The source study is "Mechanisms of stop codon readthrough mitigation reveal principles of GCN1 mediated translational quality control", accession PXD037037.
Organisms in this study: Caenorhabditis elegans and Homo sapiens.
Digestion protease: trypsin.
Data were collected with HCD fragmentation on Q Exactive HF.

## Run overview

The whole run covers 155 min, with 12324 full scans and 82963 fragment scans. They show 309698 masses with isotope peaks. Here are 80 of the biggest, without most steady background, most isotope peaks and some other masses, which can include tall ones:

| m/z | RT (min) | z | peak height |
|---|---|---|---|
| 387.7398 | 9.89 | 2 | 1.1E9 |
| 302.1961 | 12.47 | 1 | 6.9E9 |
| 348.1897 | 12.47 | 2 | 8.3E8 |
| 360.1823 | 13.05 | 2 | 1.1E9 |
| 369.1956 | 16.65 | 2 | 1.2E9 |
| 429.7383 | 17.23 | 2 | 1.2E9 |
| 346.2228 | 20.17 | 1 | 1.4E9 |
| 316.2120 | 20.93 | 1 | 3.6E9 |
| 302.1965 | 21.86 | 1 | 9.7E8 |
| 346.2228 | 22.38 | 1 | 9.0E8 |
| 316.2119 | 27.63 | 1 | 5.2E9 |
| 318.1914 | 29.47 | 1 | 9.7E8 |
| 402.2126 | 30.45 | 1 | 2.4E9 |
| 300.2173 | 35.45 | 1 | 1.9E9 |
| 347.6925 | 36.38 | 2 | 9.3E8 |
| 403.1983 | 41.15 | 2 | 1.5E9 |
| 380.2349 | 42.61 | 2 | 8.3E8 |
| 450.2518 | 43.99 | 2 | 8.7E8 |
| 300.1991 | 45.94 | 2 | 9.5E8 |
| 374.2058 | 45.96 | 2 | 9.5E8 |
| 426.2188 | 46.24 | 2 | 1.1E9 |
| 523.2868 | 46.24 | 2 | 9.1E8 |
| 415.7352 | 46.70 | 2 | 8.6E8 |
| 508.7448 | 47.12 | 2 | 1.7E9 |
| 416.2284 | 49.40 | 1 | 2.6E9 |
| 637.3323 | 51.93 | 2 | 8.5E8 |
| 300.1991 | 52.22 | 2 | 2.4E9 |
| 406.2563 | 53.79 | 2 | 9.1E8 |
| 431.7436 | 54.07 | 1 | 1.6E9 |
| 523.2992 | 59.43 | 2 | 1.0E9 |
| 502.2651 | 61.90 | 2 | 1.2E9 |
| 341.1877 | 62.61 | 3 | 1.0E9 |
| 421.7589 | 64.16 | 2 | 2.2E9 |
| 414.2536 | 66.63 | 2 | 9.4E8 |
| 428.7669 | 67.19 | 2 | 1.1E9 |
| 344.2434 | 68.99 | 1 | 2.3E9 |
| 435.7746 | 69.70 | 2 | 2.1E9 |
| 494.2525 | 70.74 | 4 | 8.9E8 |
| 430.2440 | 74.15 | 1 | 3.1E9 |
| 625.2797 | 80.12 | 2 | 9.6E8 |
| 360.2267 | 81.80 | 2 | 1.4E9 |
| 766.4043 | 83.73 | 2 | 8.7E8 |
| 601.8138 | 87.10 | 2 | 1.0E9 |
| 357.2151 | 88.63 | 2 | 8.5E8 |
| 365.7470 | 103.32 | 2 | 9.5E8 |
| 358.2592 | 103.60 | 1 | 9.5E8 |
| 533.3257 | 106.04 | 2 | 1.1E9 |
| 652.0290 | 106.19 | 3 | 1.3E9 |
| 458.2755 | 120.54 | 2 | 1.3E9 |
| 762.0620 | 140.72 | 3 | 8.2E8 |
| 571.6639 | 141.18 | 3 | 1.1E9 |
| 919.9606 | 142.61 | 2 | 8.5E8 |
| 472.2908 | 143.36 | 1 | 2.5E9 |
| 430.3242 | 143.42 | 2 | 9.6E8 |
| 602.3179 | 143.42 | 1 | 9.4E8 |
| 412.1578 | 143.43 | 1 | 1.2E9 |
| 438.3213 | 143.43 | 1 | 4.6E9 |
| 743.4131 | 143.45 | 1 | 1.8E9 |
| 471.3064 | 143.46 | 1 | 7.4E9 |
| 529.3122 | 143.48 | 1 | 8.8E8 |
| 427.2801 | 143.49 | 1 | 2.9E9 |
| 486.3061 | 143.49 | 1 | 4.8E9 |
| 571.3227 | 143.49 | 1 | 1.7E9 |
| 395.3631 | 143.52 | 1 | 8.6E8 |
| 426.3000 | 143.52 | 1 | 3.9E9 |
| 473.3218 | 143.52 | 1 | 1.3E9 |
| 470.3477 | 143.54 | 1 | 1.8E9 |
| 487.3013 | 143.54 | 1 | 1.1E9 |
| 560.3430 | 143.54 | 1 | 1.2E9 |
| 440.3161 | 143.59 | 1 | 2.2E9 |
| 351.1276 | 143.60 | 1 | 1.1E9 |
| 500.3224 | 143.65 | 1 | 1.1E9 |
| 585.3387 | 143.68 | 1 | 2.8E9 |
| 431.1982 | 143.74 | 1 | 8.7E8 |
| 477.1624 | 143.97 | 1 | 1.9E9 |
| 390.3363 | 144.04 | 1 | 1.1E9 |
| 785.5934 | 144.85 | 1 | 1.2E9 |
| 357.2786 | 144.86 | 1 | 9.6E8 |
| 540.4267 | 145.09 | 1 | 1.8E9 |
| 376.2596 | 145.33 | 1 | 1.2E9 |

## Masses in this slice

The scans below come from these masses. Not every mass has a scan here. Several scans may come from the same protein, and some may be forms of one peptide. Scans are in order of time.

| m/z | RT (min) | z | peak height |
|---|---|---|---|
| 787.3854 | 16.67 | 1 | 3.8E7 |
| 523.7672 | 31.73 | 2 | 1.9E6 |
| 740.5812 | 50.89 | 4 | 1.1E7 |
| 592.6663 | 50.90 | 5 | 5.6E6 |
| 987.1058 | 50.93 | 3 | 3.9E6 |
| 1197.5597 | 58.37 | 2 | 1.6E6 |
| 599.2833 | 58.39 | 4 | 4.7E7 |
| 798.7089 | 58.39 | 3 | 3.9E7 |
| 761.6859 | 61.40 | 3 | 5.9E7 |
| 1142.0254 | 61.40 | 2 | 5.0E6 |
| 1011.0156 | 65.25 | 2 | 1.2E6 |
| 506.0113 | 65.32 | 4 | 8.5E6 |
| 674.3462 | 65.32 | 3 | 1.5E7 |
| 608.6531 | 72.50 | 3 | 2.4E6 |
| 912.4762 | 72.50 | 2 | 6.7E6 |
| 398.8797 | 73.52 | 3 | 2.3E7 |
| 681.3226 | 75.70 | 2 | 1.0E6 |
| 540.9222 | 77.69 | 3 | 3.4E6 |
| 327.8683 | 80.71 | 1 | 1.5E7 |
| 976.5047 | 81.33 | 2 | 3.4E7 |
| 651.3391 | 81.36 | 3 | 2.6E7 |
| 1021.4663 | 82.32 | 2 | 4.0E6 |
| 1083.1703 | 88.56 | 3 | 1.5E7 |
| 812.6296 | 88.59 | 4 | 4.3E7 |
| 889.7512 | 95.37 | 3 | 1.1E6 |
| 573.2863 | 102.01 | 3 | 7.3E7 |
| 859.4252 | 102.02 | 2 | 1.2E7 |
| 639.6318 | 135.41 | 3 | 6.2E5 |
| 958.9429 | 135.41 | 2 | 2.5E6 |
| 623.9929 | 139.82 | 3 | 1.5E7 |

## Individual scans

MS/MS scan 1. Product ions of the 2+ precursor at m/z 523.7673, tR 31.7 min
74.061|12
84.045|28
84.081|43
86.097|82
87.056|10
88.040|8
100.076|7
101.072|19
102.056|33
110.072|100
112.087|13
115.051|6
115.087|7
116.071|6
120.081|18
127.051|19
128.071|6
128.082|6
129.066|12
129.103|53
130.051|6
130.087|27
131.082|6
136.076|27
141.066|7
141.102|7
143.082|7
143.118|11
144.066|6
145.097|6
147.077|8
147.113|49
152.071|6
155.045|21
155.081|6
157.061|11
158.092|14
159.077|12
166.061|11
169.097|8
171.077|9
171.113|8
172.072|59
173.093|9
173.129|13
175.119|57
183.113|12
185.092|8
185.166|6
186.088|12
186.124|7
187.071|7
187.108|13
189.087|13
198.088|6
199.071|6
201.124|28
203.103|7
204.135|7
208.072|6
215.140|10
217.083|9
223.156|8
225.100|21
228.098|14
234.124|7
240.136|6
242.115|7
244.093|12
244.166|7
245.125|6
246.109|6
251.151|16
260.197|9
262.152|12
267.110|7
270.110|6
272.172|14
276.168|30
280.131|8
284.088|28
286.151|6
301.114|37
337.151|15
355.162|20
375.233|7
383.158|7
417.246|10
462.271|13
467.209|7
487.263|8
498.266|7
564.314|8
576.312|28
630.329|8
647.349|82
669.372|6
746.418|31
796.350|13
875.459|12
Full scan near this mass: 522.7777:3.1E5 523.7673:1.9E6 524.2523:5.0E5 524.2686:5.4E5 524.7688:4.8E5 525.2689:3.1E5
Fragment matches:
| m/z | ion |
|---|---|
| 175.12 | y1 +R |
| 262.15 | y2 +S |
| 375.23 | y3 +I |
| 462.27 | y4 +S |
| 576.31 | y5 +N |
| 647.35 | y6 +A |
| 746.42 | y7 +V |
| 875.46 | y8 +E |
| 172.07 | b2 +GN |
| 301.11 | b3 +E |
| 158.09 | y1-NH3 |
| 245.13 | y2-NH3 |
| 155.05 | b2-NH3 |
| 284.09 | b3-NH3 |
| 383.16 | b4-NH3 |
| 84.05 | Imm-E-H2O |
| 86.10 | Imm-L/I |
| 87.06 | Imm-N |
| 102.06 | Imm-E |
| 112.09 | Imm-R-NH3 |
Suggested sequence: GNEVANSISR
P(correct): 99%

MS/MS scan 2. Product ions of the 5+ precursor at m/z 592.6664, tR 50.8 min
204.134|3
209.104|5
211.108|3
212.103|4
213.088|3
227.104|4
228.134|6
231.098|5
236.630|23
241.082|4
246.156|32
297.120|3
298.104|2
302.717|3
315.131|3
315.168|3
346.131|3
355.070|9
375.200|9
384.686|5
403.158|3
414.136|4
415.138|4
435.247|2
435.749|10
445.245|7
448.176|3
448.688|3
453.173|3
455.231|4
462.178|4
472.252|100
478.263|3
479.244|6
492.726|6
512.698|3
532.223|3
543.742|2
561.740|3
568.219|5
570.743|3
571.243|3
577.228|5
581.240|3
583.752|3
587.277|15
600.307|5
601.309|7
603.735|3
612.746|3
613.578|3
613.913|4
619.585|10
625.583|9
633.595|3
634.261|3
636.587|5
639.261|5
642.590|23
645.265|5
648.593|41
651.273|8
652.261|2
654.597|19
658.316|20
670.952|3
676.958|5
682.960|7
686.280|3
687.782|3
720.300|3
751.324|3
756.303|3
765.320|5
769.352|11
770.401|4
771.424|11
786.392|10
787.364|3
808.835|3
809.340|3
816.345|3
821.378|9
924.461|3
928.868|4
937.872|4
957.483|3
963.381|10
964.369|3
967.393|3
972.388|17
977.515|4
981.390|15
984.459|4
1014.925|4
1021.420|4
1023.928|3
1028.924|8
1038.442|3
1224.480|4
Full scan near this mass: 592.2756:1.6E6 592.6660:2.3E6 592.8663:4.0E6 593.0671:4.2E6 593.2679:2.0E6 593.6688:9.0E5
Fragment matches:
| m/z | ion |
|---|---|
| 246.16 | y2 +AR |
| 375.20 | y3 +E |
| 472.25 | y4 +P |
| 236.63 | y4++ |
| 587.28 | y5 +D |
| 658.32 | y6 +A |
| 462.18 | b8++ |
| 512.70 | b9++ +T |
| 577.23 | b10++ +E |
| 1224.48 | b11 +A |
| 612.75 | b11++ |
| 765.32 | b14++ +PAH |
| 937.87 | b17++ +TED |
| 625.58 | b17+++ |
| 981.39 | b18++ +S |
| 654.60 | b18+++ |
| 455.23 | y4-NH3 |
| 769.35 | y7-NH3 |
| 384.69 | y7-H2O++ |
| 241.08 | b2-H2O |
| 453.17 | b8-H2O++ |
| 568.22 | b10-H2O++ |
| 603.74 | b11-H2O++ |
| 652.26 | b12-H2O++ |
| 687.78 | b13-H2O++ |
| 756.30 | b14-H2O++ |
| 928.87 | b17-H2O++ |
| 972.39 | b18-H2O++ |
| 1028.92 | b19-H2O++ |
| 231.10 | a2 |
| 209.10 | AH internal |
| 213.09 | DP internal |
| 227.10 | PE internal |
| 228.13 | VQ internal |
| 315.13 | QAD internal |
| 651.27 | PAHTED internal |
Suggested sequence: EESHSSEHTEAPAHTEDSIVQADPEAR
P(correct): 99%

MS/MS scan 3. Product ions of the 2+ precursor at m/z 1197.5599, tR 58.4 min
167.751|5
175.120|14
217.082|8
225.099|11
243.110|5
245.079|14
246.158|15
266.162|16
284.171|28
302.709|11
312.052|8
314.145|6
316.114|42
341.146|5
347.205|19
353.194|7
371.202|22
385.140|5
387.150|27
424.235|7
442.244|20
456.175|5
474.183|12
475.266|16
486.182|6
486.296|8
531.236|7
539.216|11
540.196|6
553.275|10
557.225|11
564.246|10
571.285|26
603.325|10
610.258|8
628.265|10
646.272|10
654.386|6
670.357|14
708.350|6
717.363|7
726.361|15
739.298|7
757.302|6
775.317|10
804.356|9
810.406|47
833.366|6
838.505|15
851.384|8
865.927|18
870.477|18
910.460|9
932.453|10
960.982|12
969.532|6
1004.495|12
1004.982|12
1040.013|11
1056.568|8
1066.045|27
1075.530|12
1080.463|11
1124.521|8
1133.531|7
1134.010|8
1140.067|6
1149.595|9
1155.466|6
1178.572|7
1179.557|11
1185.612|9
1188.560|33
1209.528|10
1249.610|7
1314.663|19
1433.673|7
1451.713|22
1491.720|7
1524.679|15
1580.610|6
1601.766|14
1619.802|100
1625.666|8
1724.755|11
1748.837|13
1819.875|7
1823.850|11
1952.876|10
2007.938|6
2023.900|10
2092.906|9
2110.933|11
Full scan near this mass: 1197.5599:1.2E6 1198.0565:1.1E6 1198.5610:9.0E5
Fragment matches:
| m/z | ion |
|---|---|
| 284.17 | y2 +HK |
| 371.20 | y3 +S |
| 442.24 | y4 +A |
| 571.29 | y5 +E |
| 670.36 | y6 +V |
| 870.48 | y8 +TV |
| 969.53 | y9 +V |
| 1056.57 | y10 +S |
| 1185.61 | y11 +E |
| 1314.66 | y12 +E |
| 1451.71 | y13 +H |
| 726.36 | y13++ |
| 1619.80 | y15 +PA |
| 810.41 | y15++ |
| 1748.84 | y16 +E |
| 1819.88 | y17 +A |
| 910.46 | y17++ |
| 960.98 | y18++ +T |
| 2007.94 | y19 +S |
| 1004.50 | y19++ |
| 1040.01 | y20++ +A |
| 1075.53 | y21++ +A |
| 245.08 | b2 +DE |
| 316.11 | b3 +A |
| 387.15 | b4 +A |
| 474.18 | b5 +S |
| 646.27 | b7 +TA |
| 775.32 | b8 +E |
| 1080.46 | b11 +PAH |
| 1625.67 | b16 |
| 1724.76 | b17 +V |
| 1823.85 | b18 +V |
| 1952.88 | b19 +E |
| 2023.90 | b20 +A |
| 2110.93 | b21 +S |
| 1124.52 | b22++ +H |
| 266.16 | y2-H2O |
| 353.19 | y3-H2O |
| 424.24 | y4-H2O |
| 553.28 | y5-H2O |
| 717.36 | y13-H2O++ |
| 1601.77 | y15-H2O |
| 865.93 | y16-H2O++ |
| 456.18 | b5-H2O |
| 557.23 | b6-H2O |
| 628.27 | b7-H2O |
| 757.30 | b8-H2O |
| 804.36 | b16-H2O++ |
| 2092.91 | b21-H2O |
| 217.08 | a2 |
| 1188.56 | precursor-H2O++ |
| 225.10 | SH internal |
| 564.25 | PAHEE internal |
Suggested sequence: DEAASTAEPAHEESVTVVEASHK
P(correct): 99%

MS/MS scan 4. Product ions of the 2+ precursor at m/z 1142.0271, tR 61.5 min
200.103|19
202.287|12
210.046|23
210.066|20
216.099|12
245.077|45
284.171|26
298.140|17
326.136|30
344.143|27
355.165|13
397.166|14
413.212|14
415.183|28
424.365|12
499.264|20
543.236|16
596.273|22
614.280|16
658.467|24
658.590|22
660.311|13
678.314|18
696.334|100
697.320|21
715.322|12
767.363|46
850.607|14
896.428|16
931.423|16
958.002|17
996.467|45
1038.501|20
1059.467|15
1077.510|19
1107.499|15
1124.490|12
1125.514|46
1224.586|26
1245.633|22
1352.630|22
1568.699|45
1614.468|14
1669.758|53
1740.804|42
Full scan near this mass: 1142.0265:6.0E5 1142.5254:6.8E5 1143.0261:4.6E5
Fragment matches:
| m/z | ion |
|---|---|
| 284.17 | y2 +HK |
| 413.21 | y3 +E |
| 696.33 | y6 +PAD |
| 767.36 | y7 +A |
| 996.47 | y9 +TQ |
| 1125.51 | y10 +E |
| 1224.59 | y11 +V |
| 1352.63 | y12 +Q |
| 1568.70 | y14 +SE |
| 1669.76 | y15 +T |
| 1740.80 | y16 +A |
| 1077.51 | y20++ |
| 245.08 | b2 +ED |
| 344.14 | b3 +V |
| 415.18 | b4 +A |
| 543.24 | b5 +Q |
| 614.28 | b6 +A |
| 715.32 | b7 +T |
| 1059.47 | b10 +SEQ |
| 678.31 | y6-H2O |
| 1107.50 | y10-H2O |
| 326.14 | b3-H2O |
| 397.17 | b4-H2O |
| 596.27 | b6-H2O |
| 697.32 | b7-H2O |
| 200.10 | AQ internal |
Suggested sequence: EDVAQATSEQVETQAPADEHK
P(correct): 99%

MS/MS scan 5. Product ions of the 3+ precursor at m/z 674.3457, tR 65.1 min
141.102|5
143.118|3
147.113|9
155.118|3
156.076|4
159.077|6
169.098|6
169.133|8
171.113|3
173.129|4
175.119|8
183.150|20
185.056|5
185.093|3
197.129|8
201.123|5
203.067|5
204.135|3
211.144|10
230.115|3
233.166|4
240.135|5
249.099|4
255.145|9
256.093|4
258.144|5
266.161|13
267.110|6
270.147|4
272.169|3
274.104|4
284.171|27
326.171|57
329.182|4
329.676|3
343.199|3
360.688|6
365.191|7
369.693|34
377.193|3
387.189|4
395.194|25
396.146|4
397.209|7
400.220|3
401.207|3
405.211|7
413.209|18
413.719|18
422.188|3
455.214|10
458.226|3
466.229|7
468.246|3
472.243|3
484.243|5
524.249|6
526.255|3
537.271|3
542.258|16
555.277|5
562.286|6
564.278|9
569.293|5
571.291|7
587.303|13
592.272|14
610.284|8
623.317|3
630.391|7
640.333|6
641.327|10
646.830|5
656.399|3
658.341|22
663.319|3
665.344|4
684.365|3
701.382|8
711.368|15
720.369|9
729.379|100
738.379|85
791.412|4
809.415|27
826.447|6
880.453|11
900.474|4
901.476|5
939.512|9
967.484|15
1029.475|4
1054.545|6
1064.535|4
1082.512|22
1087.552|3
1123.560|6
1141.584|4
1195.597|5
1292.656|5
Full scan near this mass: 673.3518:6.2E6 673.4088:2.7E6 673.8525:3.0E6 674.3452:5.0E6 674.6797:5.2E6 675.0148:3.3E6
Fragment matches:
| m/z | ion |
|---|---|
| 147.11 | y1 +K |
| 284.17 | y2 +H |
| 542.26 | y4 +EE |
| 641.33 | y5 +V |
| 738.38 | y6 +P |
| 369.69 | y6++ |
| 809.42 | y7 +A |
| 405.21 | y7++ |
| 880.45 | y8 +A |
| 967.48 | y9 +S |
| 484.24 | y9++ |
| 1082.51 | y10 +D |
| 1195.60 | y11 +L |
| 1292.66 | y12 +P |
| 646.83 | y12++ |
| 258.14 | b2 +KE |
| 387.19 | b3 +E |
| 587.30 | b5 +TV |
| 658.34 | b6 +A |
| 329.68 | b6++ |
| 729.38 | b7 +A |
| 365.19 | b7++ |
| 413.72 | b8++ +P |
| 939.51 | b9 +L |
| 1054.55 | b10 +D |
| 1141.58 | b11 +S |
| 571.29 | b11++ |
| 266.16 | y2-H2O |
| 524.25 | y4-H2O |
| 623.32 | y5-H2O |
| 720.37 | y6-H2O |
| 360.69 | y6-H2O++ |
| 791.41 | y7-H2O |
| 240.14 | b2-H2O |
| 185.09 | b3-H2O++ |
| 569.29 | b5-H2O |
| 640.33 | b6-H2O |
| 711.37 | b7-H2O |
| 1123.56 | b11-H2O |
| 562.29 | b11-H2O++ |
| 701.38 | a7 |
| 141.10 | AP-CO internal |
| 143.12 | VA-CO internal |
| 159.08 | SA internal |
| 169.10 | AP internal |
| 169.13 | PV-CO internal |
| 171.11 | VA internal |
| 173.13 | TV-CO internal |
| 183.15 | PL-CO internal |
| 185.06 | DS-H2O internal |
| 197.13 | PV internal |
| 201.12 | TV internal |
| 203.07 | DS internal |
| 211.14 | PL internal |
| 230.12 | SAA internal |
| 249.10 | EH-H2O internal |
| 256.09 | DSA-H2O internal |
| 267.11 | EH internal |
| 274.10 | DSA internal |
| 326.17 | PLD internal |
| 343.20 | TVAA internal |
| 397.21 | APLD internal |
| 455.21 | PVEE internal |
| 555.28 | PLDSAA internal |
| 592.27 | PVEEH internal |
Suggested sequence: KEETVAAPLDSAAPVEEHK
P(correct): 99%

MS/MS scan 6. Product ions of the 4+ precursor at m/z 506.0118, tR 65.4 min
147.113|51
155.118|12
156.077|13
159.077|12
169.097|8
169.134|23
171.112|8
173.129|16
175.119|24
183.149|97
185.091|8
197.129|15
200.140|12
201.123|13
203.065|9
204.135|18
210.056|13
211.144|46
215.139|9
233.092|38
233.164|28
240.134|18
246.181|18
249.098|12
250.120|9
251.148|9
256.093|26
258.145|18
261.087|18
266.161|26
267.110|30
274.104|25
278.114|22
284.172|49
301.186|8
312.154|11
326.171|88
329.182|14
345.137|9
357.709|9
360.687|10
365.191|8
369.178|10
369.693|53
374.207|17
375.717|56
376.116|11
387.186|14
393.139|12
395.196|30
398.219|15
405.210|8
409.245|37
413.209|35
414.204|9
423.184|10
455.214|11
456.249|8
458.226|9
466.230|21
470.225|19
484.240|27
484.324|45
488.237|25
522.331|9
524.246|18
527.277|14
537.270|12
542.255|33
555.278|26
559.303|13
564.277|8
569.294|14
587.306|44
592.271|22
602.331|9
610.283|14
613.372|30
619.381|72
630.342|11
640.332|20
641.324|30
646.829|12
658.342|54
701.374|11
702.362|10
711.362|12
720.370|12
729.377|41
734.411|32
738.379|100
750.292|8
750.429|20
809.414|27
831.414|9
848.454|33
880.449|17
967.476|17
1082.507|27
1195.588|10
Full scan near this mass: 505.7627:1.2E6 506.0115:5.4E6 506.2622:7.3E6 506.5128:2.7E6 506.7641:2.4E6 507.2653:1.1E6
The same neutral mass as scan 5, at another charge and at about the same time. The peaks in common include that scan's y7, y7++, y8, y9, y9++, y10, y11 and y12++.
Fragment matches:
| m/z | ion |
|---|---|
| 147.11 | y1 +K |
| 284.17 | y2 +H |
| 413.21 | y3 +E |
| 542.26 | y4 +E |
| 641.32 | y5 +V |
| 738.38 | y6 +P |
| 369.69 | y6++ |
| 809.41 | y7 +A |
| 405.21 | y7++ |
| 880.45 | y8 +A |
| 967.48 | y9 +S |
| 484.24 | y9++ |
| 1082.51 | y10 +D |
| 1195.59 | y11 +L |
| 646.83 | y12++ +P |
| 258.15 | b2 +KE |
| 387.19 | b3 +E |
| 488.24 | b4 +T |
| 587.31 | b5 +V |
| 658.34 | b6 +A |
| 729.38 | b7 +A |
| 365.19 | b7++ |
| 266.16 | y2-H2O |
| 395.20 | y3-H2O |
| 524.25 | y4-H2O |
| 720.37 | y6-H2O |
| 360.69 | y6-H2O++ |
| 240.13 | b2-H2O |
| 369.18 | b3-H2O |
| 185.09 | b3-H2O++ |
| 470.23 | b4-H2O |
| 569.29 | b5-H2O |
| 640.33 | b6-H2O |
| 711.36 | b7-H2O |
| 559.30 | a5 |
| 630.34 | a6 |
| 256.09 | DSA-H2O internal |
| 274.10 | DSA internal |
| 326.17 | PLD internal |
| 345.14 | DSAA internal |
| 455.21 | PVEE internal |
| 555.28 | PLDSAA internal |
| 592.27 | PVEEH internal |
Suggested sequence: KEETVAAPLDSAAPVEEHK
P(correct): 99%

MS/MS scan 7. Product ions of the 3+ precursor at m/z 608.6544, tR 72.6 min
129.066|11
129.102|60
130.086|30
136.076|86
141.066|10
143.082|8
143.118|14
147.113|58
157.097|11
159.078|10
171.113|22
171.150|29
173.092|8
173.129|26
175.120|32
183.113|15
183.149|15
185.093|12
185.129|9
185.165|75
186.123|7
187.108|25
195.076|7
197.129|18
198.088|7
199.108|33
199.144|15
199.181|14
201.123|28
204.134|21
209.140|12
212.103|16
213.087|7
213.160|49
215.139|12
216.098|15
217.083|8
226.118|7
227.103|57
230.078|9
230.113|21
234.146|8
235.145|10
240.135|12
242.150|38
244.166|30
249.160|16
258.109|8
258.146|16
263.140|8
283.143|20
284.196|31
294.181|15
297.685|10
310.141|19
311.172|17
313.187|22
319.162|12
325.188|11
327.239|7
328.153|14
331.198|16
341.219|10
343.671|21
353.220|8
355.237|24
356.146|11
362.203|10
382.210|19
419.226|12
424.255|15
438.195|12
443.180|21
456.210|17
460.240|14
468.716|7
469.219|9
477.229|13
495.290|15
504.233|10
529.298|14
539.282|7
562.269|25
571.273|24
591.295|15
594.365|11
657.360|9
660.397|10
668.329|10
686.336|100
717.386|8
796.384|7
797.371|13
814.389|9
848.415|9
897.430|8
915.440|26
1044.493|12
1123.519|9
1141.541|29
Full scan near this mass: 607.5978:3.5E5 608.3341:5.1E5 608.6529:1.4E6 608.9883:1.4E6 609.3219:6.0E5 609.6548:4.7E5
Fragment matches:
| m/z | ion |
|---|---|
| 147.11 | y1 +K |
| 244.17 | y2 +P |
| 331.20 | y3 +S |
| 460.24 | y4 +E |
| 686.34 | y6 +PE |
| 343.67 | y6++ |
| 814.39 | y7 +Q |
| 915.44 | y8 +T |
| 1044.49 | y9 +E |
| 1141.54 | y10 +P |
| 571.27 | y10++ |
| 213.16 | b2 +IV |
| 284.20 | b3 +A |
| 355.24 | b4 +A |
| 129.10 | y1-H2O |
| 130.09 | y1-NH3 |
| 313.19 | y3-H2O |
| 157.10 | y3-H2O++ |
| 668.33 | y6-H2O |
| 796.38 | y7-H2O |
| 797.37 | y7-NH3 |
| 897.43 | y8-H2O |
| 1123.52 | y10-H2O |
| 562.27 | y10-H2O++ |
| 594.37 | b7-H2O |
| 185.17 | a2 |
| 327.24 | a4 |
| 212.10 | ASA-H2O internal |
| 230.11 | ASA internal |
| 240.14 | VAS-H2O internal |
| 242.15 | VAA internal |
| 258.15 | VAS internal |
| 310.14 | PET-H2O internal |
| 328.15 | PET internal |
| 341.22 | VAAV internal |
| 356.15 | PEE internal |
| 443.18 | PEES internal |
| 456.21 | PETQ internal |
Suggested sequence: IVAAVASAPETQPEESPK
P(correct): 99%

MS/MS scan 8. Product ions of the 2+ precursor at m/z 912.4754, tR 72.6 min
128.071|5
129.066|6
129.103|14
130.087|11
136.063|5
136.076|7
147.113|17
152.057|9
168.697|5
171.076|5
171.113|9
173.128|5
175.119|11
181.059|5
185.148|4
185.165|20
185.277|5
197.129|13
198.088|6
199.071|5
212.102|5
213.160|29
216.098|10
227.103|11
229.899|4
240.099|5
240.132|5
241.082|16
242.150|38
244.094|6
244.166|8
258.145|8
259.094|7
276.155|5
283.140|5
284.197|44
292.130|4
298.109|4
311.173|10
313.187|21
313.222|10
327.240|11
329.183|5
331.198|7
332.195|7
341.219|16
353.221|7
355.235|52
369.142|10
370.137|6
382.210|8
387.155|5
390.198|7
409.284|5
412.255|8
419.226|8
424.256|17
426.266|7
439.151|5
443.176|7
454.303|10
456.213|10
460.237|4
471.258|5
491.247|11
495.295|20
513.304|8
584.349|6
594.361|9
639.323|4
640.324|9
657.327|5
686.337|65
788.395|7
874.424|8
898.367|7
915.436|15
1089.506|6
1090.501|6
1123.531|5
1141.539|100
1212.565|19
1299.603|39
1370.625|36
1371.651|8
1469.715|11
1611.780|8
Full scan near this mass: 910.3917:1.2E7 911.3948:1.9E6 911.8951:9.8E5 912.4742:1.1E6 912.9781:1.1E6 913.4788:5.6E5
The same neutral mass as scan 7, in a different charge state and at about the same time. Shared peaks include scan 7's b4, y1, y2, y3, y4, y6, y8 and y10.
Fragment matches:
| m/z | ion |
|---|---|
| 147.11 | y1 +K |
| 244.17 | y2 +P |
| 331.20 | y3 +S |
| 460.24 | y4 +E |
| 686.34 | y6 +PE |
| 915.44 | y8 +TQ |
| 1141.54 | y10 +PE |
| 1212.57 | y11 +A |
| 1299.60 | y12 +S |
| 1469.72 | y14 +VA |
| 1611.78 | y16 +AA |
| 213.16 | b2 +IV |
| 284.20 | b3 +A |
| 355.24 | b4 +A |
| 454.30 | b5 +V |
| 129.10 | y1-H2O |
| 130.09 | y1-NH3 |
| 313.19 | y3-H2O |
| 1123.53 | y10-H2O |
| 594.36 | b7-H2O |
| 185.17 | a2 |
| 327.24 | a4 |
| 171.11 | VA internal |
| 227.10 | PE internal |
| 240.13 | VAS-H2O internal |
| 241.08 | EE-H2O internal |
| 242.15 | VAA internal |
| 258.15 | VAS internal |
| 259.09 | EE internal |
| 329.18 | AVAS internal |
| 341.22 | VAAV internal |
| 443.18 | PEES internal |
| 456.21 | PETQ internal |
Suggested sequence: IVAAVASAPETQPEESPK
P(correct): 99%

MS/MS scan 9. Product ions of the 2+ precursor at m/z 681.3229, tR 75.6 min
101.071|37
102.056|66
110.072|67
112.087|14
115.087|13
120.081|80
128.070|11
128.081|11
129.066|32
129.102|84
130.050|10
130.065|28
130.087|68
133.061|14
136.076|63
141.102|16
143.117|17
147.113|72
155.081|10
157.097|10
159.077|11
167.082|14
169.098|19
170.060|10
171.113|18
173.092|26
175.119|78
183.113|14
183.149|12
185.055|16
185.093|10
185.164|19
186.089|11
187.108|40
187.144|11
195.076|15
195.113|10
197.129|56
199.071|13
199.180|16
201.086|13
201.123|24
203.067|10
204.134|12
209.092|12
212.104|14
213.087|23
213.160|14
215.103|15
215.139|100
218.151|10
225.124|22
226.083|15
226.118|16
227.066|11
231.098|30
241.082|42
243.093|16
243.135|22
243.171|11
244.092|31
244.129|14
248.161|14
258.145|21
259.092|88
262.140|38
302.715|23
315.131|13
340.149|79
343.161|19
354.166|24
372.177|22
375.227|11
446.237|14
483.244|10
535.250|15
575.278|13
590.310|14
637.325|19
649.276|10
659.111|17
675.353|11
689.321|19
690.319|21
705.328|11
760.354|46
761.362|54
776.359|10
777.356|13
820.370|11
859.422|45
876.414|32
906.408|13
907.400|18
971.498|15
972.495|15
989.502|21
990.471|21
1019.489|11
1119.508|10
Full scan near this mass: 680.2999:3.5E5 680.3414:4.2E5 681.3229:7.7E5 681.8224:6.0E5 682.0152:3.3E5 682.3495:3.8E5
Fragment matches:
| m/z | ion |
|---|---|
| 147.11 | y1 +K |
| 262.14 | y2 +D |
| 375.23 | y3 +L |
| 675.35 | y5 +NW |
| 876.41 | y7 +SN |
| 990.47 | y8 +N |
| 1119.51 | y9 +E |
| 243.14 | b2 +EI |
| 372.18 | b3 +E |
| 129.10 | y1-H2O |
| 130.09 | y1-NH3 |
| 244.13 | y2-H2O |
| 225.12 | b2-H2O |
| 354.17 | b3-H2O |
| 102.06 | a1 |
| 215.14 | a2 |
Suggested sequence: EIENSNNWLDK
P(correct): 99%

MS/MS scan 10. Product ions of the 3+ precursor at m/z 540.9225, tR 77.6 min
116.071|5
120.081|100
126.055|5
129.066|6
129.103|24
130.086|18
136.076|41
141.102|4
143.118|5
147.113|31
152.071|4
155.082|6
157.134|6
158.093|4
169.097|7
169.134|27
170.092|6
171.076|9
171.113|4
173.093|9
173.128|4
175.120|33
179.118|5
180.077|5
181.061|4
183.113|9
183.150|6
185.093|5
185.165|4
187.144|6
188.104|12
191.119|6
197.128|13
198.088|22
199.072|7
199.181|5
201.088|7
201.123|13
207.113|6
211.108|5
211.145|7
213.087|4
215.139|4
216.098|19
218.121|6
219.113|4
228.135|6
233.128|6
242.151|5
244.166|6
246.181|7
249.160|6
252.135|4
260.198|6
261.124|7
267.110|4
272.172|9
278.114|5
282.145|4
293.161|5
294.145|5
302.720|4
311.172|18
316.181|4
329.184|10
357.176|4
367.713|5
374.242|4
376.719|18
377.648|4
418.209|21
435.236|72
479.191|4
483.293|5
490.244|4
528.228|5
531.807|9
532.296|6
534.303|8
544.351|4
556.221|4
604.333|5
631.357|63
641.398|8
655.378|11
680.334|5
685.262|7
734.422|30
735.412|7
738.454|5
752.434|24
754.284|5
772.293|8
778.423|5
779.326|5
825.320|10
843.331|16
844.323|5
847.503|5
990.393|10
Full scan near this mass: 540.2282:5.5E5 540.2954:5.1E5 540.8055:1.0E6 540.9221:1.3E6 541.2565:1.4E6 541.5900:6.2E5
Fragment matches:
| m/z | ion |
|---|---|
| 175.12 | y1 +R |
| 435.24 | y3 +PY |
| 218.12 | y3++ |
| 534.30 | y4 +V |
| 631.36 | y5 +P |
| 316.18 | y5++ |
| 778.42 | y6 +F |
| 201.09 | b2 +AE |
| 556.22 | b5 +M(ox)AH |
| 685.26 | b6 +E |
| 772.29 | b7 +S |
| 843.33 | b8 +A |
| 990.39 | b9 +F |
| 158.09 | y1-NH3 |
| 418.21 | y3-NH3 |
| 754.28 | b7-H2O |
| 377.65 | b7-H2O++ |
| 825.32 | b8-H2O |
| 173.09 | a2 |
| 528.23 | a5 |
| 169.13 | PV-CO internal |
| 191.12 | AF-CO internal |
| 197.13 | PV internal |
| 219.11 | AF internal |
| 233.13 | PY-CO internal |
| 261.12 | PY internal |
| 267.11 | HE internal |
| 120.08 | Imm-F |
| 136.08 | Imm-Y |
Suggested sequence: AEM(ox)AHESAFPVPYR
P(correct): 90%
Also possible: AEMAH(ox)ESAFPVPYR 5%

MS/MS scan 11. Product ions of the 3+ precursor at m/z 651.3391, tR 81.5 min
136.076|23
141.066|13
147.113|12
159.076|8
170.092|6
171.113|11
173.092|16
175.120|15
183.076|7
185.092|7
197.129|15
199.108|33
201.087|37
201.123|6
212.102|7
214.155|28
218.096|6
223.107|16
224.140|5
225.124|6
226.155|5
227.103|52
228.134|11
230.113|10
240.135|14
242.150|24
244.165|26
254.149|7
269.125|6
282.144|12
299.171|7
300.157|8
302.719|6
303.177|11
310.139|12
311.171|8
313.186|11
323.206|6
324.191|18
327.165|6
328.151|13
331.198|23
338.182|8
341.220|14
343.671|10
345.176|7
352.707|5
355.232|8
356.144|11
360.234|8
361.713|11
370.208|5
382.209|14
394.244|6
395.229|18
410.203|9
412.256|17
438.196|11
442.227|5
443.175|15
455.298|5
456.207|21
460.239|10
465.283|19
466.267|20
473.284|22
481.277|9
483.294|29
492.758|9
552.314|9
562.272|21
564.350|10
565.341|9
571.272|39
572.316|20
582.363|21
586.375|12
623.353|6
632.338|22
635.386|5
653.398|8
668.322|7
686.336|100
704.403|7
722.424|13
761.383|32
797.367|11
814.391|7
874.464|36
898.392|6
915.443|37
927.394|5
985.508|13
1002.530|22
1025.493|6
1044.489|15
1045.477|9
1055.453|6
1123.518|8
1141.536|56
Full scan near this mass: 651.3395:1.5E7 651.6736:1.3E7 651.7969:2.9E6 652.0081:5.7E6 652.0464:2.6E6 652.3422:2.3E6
Compared with scan 7, this peptide measures about 128.05 Da heavier. Recurring here: that scan's y4, y6, y6++, y7, y8, y9, y10 and y10++. Shifted by that mass: scan 7's b2 to 341.22 (b3 here), b3 to 412.26 (b4 here), b4 to 483.29 (b5 here).
Fragment matches:
| m/z | ion |
|---|---|
| 147.11 | y1 +K |
| 244.17 | y2 +P |
| 331.20 | y3 +S |
| 460.24 | y4 +E |
| 686.34 | y6 +PE |
| 343.67 | y6++ |
| 814.39 | y7 +Q |
| 915.44 | y8 +T |
| 1044.49 | y9 +E |
| 1141.54 | y10 +P |
| 571.27 | y10++ |
| 242.15 | b2 +QI |
| 341.22 | b3 +V |
| 412.26 | b4 +A |
| 483.29 | b5 +A |
| 582.36 | b6 +V |
| 653.40 | b7 +A |
| 226.16 | y2-H2O |
| 313.19 | y3-H2O |
| 442.23 | y4-H2O |
| 668.32 | y6-H2O |
| 797.37 | y7-NH3 |
| 1123.52 | y10-H2O |
| 562.27 | y10-H2O++ |
| 224.14 | b2-H2O |
| 225.12 | b2-NH3 |
| 323.21 | b3-H2O |
| 324.19 | b3-NH3 |
| 394.24 | b4-H2O |
| 395.23 | b4-NH3 |
| 465.28 | b5-H2O |
| 466.27 | b5-NH3 |
| 564.35 | b6-H2O |
| 635.39 | b7-H2O |
| 722.42 | b8-H2O |
| 214.16 | a2 |
| 455.30 | a5 |
| 141.07 | AS-H2O internal |
| 159.08 | AS internal |
| 171.11 | VA internal |
| 185.09 | SP internal |
| 199.11 | PE-CO internal |
| 212.10 | TQ-H2O internal |
| 227.10 | PE internal |
| 230.11 | TQ internal |
| 310.14 | PET-H2O internal |
| 327.17 | TQP internal |
| 328.15 | PET internal |
| 355.23 | IVAA internal |
| 356.14 | PEE internal |
| 443.18 | PEES internal |
| 456.21 | PETQ internal |
Suggested sequence: QIVAAVASAPETQPEESPK
P(correct): 99%

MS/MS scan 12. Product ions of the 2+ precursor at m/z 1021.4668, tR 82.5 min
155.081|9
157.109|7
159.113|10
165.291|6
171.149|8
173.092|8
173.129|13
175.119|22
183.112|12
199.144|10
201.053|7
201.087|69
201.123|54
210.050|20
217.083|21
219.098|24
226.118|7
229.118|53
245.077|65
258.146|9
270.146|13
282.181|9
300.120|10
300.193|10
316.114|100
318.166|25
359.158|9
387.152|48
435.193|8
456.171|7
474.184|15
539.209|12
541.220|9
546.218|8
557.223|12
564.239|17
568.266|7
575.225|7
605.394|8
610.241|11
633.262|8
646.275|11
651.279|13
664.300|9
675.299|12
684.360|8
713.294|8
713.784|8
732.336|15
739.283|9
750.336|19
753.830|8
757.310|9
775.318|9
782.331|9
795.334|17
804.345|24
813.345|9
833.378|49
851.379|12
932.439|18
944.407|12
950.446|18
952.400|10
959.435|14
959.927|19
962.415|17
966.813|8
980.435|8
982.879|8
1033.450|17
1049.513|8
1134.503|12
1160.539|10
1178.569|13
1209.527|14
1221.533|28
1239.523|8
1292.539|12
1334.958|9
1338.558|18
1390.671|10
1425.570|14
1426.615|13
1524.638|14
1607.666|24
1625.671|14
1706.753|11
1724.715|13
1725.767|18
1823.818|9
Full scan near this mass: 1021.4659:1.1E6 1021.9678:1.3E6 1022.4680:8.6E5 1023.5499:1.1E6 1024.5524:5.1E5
Against scan 3, the neutral mass is about 352.19 Da lighter. The peaks in common include that scan's b2, b3, b4, b5, b7, b8, b16 and b18. Moved by the same mass: scan 3's y5 to 219.10 (y2 here), y6 to 318.17 (y3 here).
Fragment matches:
| m/z | ion |
|---|---|
| 219.10 | y2 +EA |
| 318.17 | y3 +V |
| 245.08 | b2 +DE |
| 316.11 | b3 +A |
| 387.15 | b4 +A |
| 474.18 | b5 +S |
| 575.23 | b6 +T |
| 646.28 | b7 +A |
| 775.32 | b8 +E |
| 1338.56 | b13 |
| 1425.57 | b14 +S |
| 713.29 | b14++ |
| 1524.64 | b15 +V |
| 1625.67 | b16 +T |
| 813.35 | b16++ |
| 1823.82 | b18 +VV |
| 201.09 | y2-H2O |
| 456.17 | b5-H2O |
| 557.22 | b6-H2O |
| 757.31 | b8-H2O |
| 753.83 | b15-H2O++ |
| 1607.67 | b16-H2O |
| 804.35 | b16-H2O++ |
| 1706.75 | b17-H2O |
| 217.08 | a2 |
| 359.16 | a4 |
| 282.18 | VTV-H2O internal |
| 300.19 | VTV internal |
| 564.24 | PAHEE internal |
Suggested sequence: DEAASTAEPAHEESVTVVEA
P(correct): 99%

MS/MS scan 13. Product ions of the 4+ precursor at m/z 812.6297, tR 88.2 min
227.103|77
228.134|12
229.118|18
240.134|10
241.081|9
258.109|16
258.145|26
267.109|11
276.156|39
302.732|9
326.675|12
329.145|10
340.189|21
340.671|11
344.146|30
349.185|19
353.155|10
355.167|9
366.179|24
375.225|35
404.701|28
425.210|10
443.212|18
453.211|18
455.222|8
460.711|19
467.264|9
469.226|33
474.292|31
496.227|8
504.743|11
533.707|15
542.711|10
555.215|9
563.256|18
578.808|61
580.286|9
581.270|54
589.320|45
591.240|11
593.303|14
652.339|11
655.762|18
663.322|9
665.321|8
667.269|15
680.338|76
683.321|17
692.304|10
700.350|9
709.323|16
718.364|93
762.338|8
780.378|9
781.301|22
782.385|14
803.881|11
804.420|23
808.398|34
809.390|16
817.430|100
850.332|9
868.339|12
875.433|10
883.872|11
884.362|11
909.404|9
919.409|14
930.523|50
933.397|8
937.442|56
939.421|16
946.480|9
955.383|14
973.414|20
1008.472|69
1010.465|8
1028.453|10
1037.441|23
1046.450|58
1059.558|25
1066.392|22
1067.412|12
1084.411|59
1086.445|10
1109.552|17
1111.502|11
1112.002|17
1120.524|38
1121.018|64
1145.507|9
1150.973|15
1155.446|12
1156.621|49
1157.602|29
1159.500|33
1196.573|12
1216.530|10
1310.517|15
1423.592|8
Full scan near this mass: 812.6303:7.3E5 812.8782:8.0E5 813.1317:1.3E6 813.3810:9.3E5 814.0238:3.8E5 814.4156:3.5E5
Fragment matches:
| m/z | ion |
|---|---|
| 276.16 | y2 +EK |
| 375.23 | y3 +V |
| 474.29 | y4 +V |
| 589.32 | y5 +D |
| 718.36 | y6 +E |
| 817.43 | y7 +V |
| 930.52 | y8 +I |
| 1059.56 | y9 +E |
| 1156.62 | y10 +P |
| 578.81 | y10++ |
| 1120.52 | y20++ |
| 229.12 | b2 +VE |
| 366.18 | b3 +H |
| 453.21 | b4 +S |
| 581.27 | b5 +Q |
| 680.34 | b6 +V |
| 340.67 | b6++ |
| 808.40 | b7 +Q |
| 404.70 | b7++ |
| 937.44 | b8 +E |
| 469.23 | b8++ |
| 1008.47 | b9 +A |
| 504.74 | b9++ |
| 1046.45 | b19++ |
| 1159.50 | b21++ +PE |
| 258.15 | y2-H2O |
| 700.35 | y6-H2O |
| 1111.50 | y20-H2O++ |
| 1112.00 | y20-NH3++ |
| 563.26 | b5-H2O |
| 663.32 | b6-NH3 |
| 460.71 | b8-NH3++ |
| 496.23 | b9-NH3++ |
| 973.41 | b18-NH3++ |
| 1037.44 | b19-H2O++ |
| 1150.97 | b21-NH3++ |
| 652.34 | a6 |
| 227.10 | EP internal |
| 228.13 | QV internal |
| 258.11 | QE internal |
| 267.11 | EH internal |
| 329.15 | QEA internal |
| 340.19 | PEI internal |
| 344.15 | VED internal |
| 353.16 | HSQ internal |
| 443.21 | VEDV internal |
| 667.27 | PSSEEH internal |
| 1121.02 | y20++ M+1 |
Suggested sequence: VEHSQVQEAPSSEEHNSSEPEIVEDVVEK
P(correct): 99%

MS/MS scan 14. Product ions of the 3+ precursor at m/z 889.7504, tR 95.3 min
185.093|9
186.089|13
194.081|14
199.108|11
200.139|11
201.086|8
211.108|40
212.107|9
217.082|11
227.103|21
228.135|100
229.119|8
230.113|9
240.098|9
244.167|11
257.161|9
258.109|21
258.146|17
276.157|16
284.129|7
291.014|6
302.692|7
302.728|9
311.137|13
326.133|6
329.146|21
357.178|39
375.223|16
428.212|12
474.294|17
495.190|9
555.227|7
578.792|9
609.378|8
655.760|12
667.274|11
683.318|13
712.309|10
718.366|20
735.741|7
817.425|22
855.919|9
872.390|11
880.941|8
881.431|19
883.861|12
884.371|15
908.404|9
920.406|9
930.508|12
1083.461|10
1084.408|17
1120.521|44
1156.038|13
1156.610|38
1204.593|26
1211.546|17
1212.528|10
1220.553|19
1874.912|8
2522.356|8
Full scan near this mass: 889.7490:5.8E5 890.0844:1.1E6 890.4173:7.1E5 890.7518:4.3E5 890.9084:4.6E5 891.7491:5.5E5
Relative to scan 13, the neutral mass is about 580.26 Da lighter. The peaks in common include that scan's y2, y3, y4, y6, y7, y8, y10 and y20++. Shifted by that mass: scan 13's b7 to 228.14 (b2 here), b8 to 357.18 (b3 here), b9 to 428.21 (b4 here).
Fragment matches:
| m/z | ion |
|---|---|
| 276.16 | y2 +EK |
| 375.22 | y3 +V |
| 474.29 | y4 +V |
| 718.37 | y6 +ED |
| 817.43 | y7 +V |
| 930.51 | y8 +I |
| 1156.61 | y10 +PE |
| 855.92 | y15++ |
| 1120.52 | y20++ |
| 1156.04 | y21++ +A |
| 1220.55 | y22++ +E |
| 228.14 | b2 +VQ |
| 357.18 | b3 +E |
| 428.21 | b4 +A |
| 258.15 | y2-H2O |
| 1211.55 | y22-H2O++ |
| 211.11 | b2-NH3 |
| 200.14 | a2 |
| 185.09 | PS internal |
| 199.11 | EP-CO internal |
| 201.09 | EA internal |
| 217.08 | SE internal |
| 227.10 | EP internal |
| 229.12 | VE internal |
| 230.11 | QE-CO internal |
| 240.10 | QE-H2O internal |
| 258.11 | QE internal |
| 311.14 | QEA-H2O internal |
| 329.15 | QEA internal |
| 667.27 | PSSEEH internal |
Suggested sequence: VQEAPSSEEHNSSEPEIVEDVVEK
P(correct): 90%

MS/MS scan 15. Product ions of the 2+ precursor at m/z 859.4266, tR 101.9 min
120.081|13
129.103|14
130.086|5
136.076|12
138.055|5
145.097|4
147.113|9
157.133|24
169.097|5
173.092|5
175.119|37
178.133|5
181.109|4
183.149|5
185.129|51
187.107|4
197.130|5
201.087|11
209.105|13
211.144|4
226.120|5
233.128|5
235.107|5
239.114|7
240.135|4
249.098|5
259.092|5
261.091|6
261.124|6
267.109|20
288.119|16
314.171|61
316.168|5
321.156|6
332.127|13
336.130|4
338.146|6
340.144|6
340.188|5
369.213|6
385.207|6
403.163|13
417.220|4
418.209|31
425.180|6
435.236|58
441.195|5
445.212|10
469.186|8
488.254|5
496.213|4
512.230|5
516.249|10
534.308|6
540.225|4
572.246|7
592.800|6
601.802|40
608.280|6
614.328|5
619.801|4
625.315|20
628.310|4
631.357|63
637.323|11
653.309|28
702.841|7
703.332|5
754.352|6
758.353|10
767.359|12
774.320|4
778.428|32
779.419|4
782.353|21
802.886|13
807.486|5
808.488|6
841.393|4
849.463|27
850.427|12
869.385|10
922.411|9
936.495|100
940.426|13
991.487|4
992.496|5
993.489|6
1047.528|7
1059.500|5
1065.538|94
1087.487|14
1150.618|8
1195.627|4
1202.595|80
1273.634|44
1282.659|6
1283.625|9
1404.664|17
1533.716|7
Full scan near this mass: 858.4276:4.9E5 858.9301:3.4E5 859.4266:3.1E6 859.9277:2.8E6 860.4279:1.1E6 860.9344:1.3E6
Relative to scan 10, the neutral mass is about 97.09 Da heavier. Recurring here: that scan's y1, y3, y4, y5 and y6. Shifted by that mass: scan 10's b5 to 653.31 (b6 here), b6 to 782.35 (b7 here), b7 to 869.39 (b8 here), b8 to 940.43 (b9 here), b9 to 1087.49 (b10 here).
Fragment matches:
| m/z | ion |
|---|---|
| 175.12 | y1 +R |
| 435.24 | y3 +PY |
| 534.31 | y4 +V |
| 631.36 | y5 +P |
| 778.43 | y6 +F |
| 849.46 | y7 +A |
| 936.50 | y8 +S |
| 1065.54 | y9 +E |
| 1202.60 | y10 +H |
| 601.80 | y10++ |
| 1273.63 | y11 +A |
| 637.32 | y11++ |
| 1404.66 | y12 +M |
| 702.84 | y12++ |
| 1533.72 | y13 +E |
| 767.36 | y13++ |
| 802.89 | y14++ +A |
| 185.13 | b2 +LA |
| 314.17 | b3 +E |
| 445.21 | b4 +M |
| 516.25 | b5 +A |
| 653.31 | b6 +H |
| 782.35 | b7 +E |
| 869.39 | b8 +S |
| 940.43 | b9 +A |
| 1087.49 | b10 +F |
| 321.16 | y2-NH3 |
| 418.21 | y3-NH3 |
| 614.33 | y5-NH3 |
| 1047.53 | y9-H2O |
| 592.80 | y10-H2O++ |
| 628.31 | y11-H2O++ |
| 758.35 | y13-H2O++ |
| 922.41 | b9-H2O |
| 157.13 | a2 |
| 417.22 | a4 |
| 488.25 | a5 |
| 625.32 | a6 |
| 754.35 | a7 |
| 841.39 | a8 |
| 1059.50 | a10 |
| 173.09 | AE-CO internal |
| 181.11 | AH-CO internal |
| 197.13 | PV internal |
| 201.09 | AE internal |
| 209.11 | AH internal |
| 233.13 | PY-CO internal |
| 239.11 | HE-CO internal |
| 249.10 | HE-H2O internal |
| 261.09 | EM internal |
| 261.12 | PY internal |
| 267.11 | HE internal |
| 288.12 | ESA internal |
| 316.17 | AFP internal |
| 332.13 | AEM internal |
| 338.15 | AHE internal |
| 340.14 | MAH internal |
| 403.16 | AEMA internal |
| 425.18 | AHES internal |
| 469.19 | EMAH internal |
| 120.08 | Imm-F |
| 136.08 | Imm-Y |
Suggested sequence: LAEMAHESAFPVPYR
P(correct): 99%

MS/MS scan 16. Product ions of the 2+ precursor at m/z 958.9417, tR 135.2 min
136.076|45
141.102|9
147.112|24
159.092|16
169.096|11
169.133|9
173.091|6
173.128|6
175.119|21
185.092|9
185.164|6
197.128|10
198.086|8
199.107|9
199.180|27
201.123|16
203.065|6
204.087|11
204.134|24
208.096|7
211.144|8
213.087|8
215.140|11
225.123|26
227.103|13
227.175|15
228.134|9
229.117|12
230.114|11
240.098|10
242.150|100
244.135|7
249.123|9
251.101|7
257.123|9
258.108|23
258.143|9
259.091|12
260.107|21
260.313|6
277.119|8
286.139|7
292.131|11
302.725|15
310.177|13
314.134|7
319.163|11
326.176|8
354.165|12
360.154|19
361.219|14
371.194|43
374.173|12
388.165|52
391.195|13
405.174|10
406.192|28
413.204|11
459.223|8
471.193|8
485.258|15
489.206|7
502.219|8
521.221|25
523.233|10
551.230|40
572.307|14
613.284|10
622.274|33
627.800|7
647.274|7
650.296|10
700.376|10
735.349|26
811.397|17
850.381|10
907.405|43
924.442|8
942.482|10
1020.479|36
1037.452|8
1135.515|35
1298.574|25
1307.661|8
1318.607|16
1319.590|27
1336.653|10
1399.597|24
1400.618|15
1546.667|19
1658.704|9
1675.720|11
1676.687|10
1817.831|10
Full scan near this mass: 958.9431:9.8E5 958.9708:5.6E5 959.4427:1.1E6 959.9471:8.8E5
Fragment matches:
| m/z | ion |
|---|---|
| 147.11 | y1 +K |
| 204.13 | y2 +G |
| 319.16 | y3 +D |
| 406.19 | y4 +S |
| 521.22 | y5 +D |
| 622.27 | y6 +T |
| 735.35 | y7 +L |
| 850.38 | y8 +D |
| 907.41 | y9 +G |
| 1020.48 | y10 +L |
| 1135.52 | y11 +D |
| 1298.57 | y12 +Y |
| 1399.60 | y13 +T |
| 1546.67 | y14 +F |
| 1675.72 | y15 +E |
| 242.15 | b2 +LQ |
| 371.19 | b3 +E |
| 1658.70 | y15-NH3 |
| 225.12 | b2-NH3 |
| 354.17 | b3-NH3 |
| 197.13 | LT-H2O internal |
| 201.12 | DL-CO internal |
| 203.07 | DS internal |
| 215.14 | LT internal |
| 229.12 | DL internal |
| 230.11 | QE-CO internal |
| 240.10 | QE-H2O internal |
| 249.12 | FT internal |
| 258.11 | QE internal |
| 277.12 | EF internal |
| 286.14 | DLG internal |
| 405.17 | QEF internal |
| 136.08 | Imm-Y |
Suggested sequence: LQEFTYDLGDLTDSDGK
P(correct): 99%

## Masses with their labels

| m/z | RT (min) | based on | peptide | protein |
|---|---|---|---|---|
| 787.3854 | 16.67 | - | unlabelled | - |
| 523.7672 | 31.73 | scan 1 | GNEVANSISR | pals-28 |
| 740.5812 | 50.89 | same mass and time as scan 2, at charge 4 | EESHSSEHTEAPAHTEDSIVQADPEAR | lec-2 |
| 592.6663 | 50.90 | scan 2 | EESHSSEHTEAPAHTEDSIVQADPEAR | lec-2 |
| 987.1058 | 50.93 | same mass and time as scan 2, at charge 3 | EESHSSEHTEAPAHTEDSIVQADPEAR | lec-2 |
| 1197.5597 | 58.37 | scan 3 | DEAASTAEPAHEESVTVVEASHK | lec-2 |
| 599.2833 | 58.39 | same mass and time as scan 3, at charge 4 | DEAASTAEPAHEESVTVVEASHK | lec-2 |
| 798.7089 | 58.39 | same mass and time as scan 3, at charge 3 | DEAASTAEPAHEESVTVVEASHK | lec-2 |
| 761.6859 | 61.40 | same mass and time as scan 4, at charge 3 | EDVAQATSEQVETQAPADEHK | lec-2 |
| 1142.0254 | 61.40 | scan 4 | EDVAQATSEQVETQAPADEHK | lec-2 |
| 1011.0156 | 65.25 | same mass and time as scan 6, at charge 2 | KEETVAAPLDSAAPVEEHK | lec-2 |
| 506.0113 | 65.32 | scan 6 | KEETVAAPLDSAAPVEEHK | lec-2 |
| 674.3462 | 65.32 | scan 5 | KEETVAAPLDSAAPVEEHK | lec-2 |
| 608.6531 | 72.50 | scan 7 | IVAAVASAPETQPEESPK | lec-2 |
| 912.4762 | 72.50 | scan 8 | IVAAVASAPETQPEESPK | lec-2 |
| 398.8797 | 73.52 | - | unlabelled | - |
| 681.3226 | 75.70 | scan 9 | EIENSNNWLDK | pals-28 |
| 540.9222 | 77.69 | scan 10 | AEM(ox)AHESAFPVPYR (site uncertain) | lec-2 |
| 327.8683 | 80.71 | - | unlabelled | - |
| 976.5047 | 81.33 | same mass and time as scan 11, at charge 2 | QIVAAVASAPETQPEESPK | lec-2 |
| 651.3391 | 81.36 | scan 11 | QIVAAVASAPETQPEESPK | lec-2 |
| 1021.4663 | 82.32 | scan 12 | DEAASTAEPAHEESVTVVEA | lec-2 |
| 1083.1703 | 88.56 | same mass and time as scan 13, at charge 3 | VEHSQVQEAPSSEEHNSSEPEIVEDVVEK | lec-2 |
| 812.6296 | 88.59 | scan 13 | VEHSQVQEAPSSEEHNSSEPEIVEDVVEK | lec-2 |
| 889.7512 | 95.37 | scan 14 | VQEAPSSEEHNSSEPEIVEDVVEK | lec-2 |
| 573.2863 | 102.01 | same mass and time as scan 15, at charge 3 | LAEMAHESAFPVPYR | lec-2 |
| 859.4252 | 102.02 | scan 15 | LAEMAHESAFPVPYR | lec-2 |
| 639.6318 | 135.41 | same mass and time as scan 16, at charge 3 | LQEFTYDLGDLTDSDGK | tsfm-1 |
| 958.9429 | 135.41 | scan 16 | LQEFTYDLGDLTDSDGK | tsfm-1 |
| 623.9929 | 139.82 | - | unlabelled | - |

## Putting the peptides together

- Scans 1 and 9: 2 peptides of Protein containing ALS2cr12 (ALS2CR12) signature (pals-28, Q17468). These scans cover residues 100-110 and 247-256 of its 420 residues.
- Scans 2, 3, 4, 5, 6, 7, 8, 10, 11, 12, 13, 14 and 15: 11 peptides of 32 kDa GBP (lec-2, Q20684). These scans cover residues 149-194, 521-541, 771-793, 913-960 and 965-979 of its 1245 residues.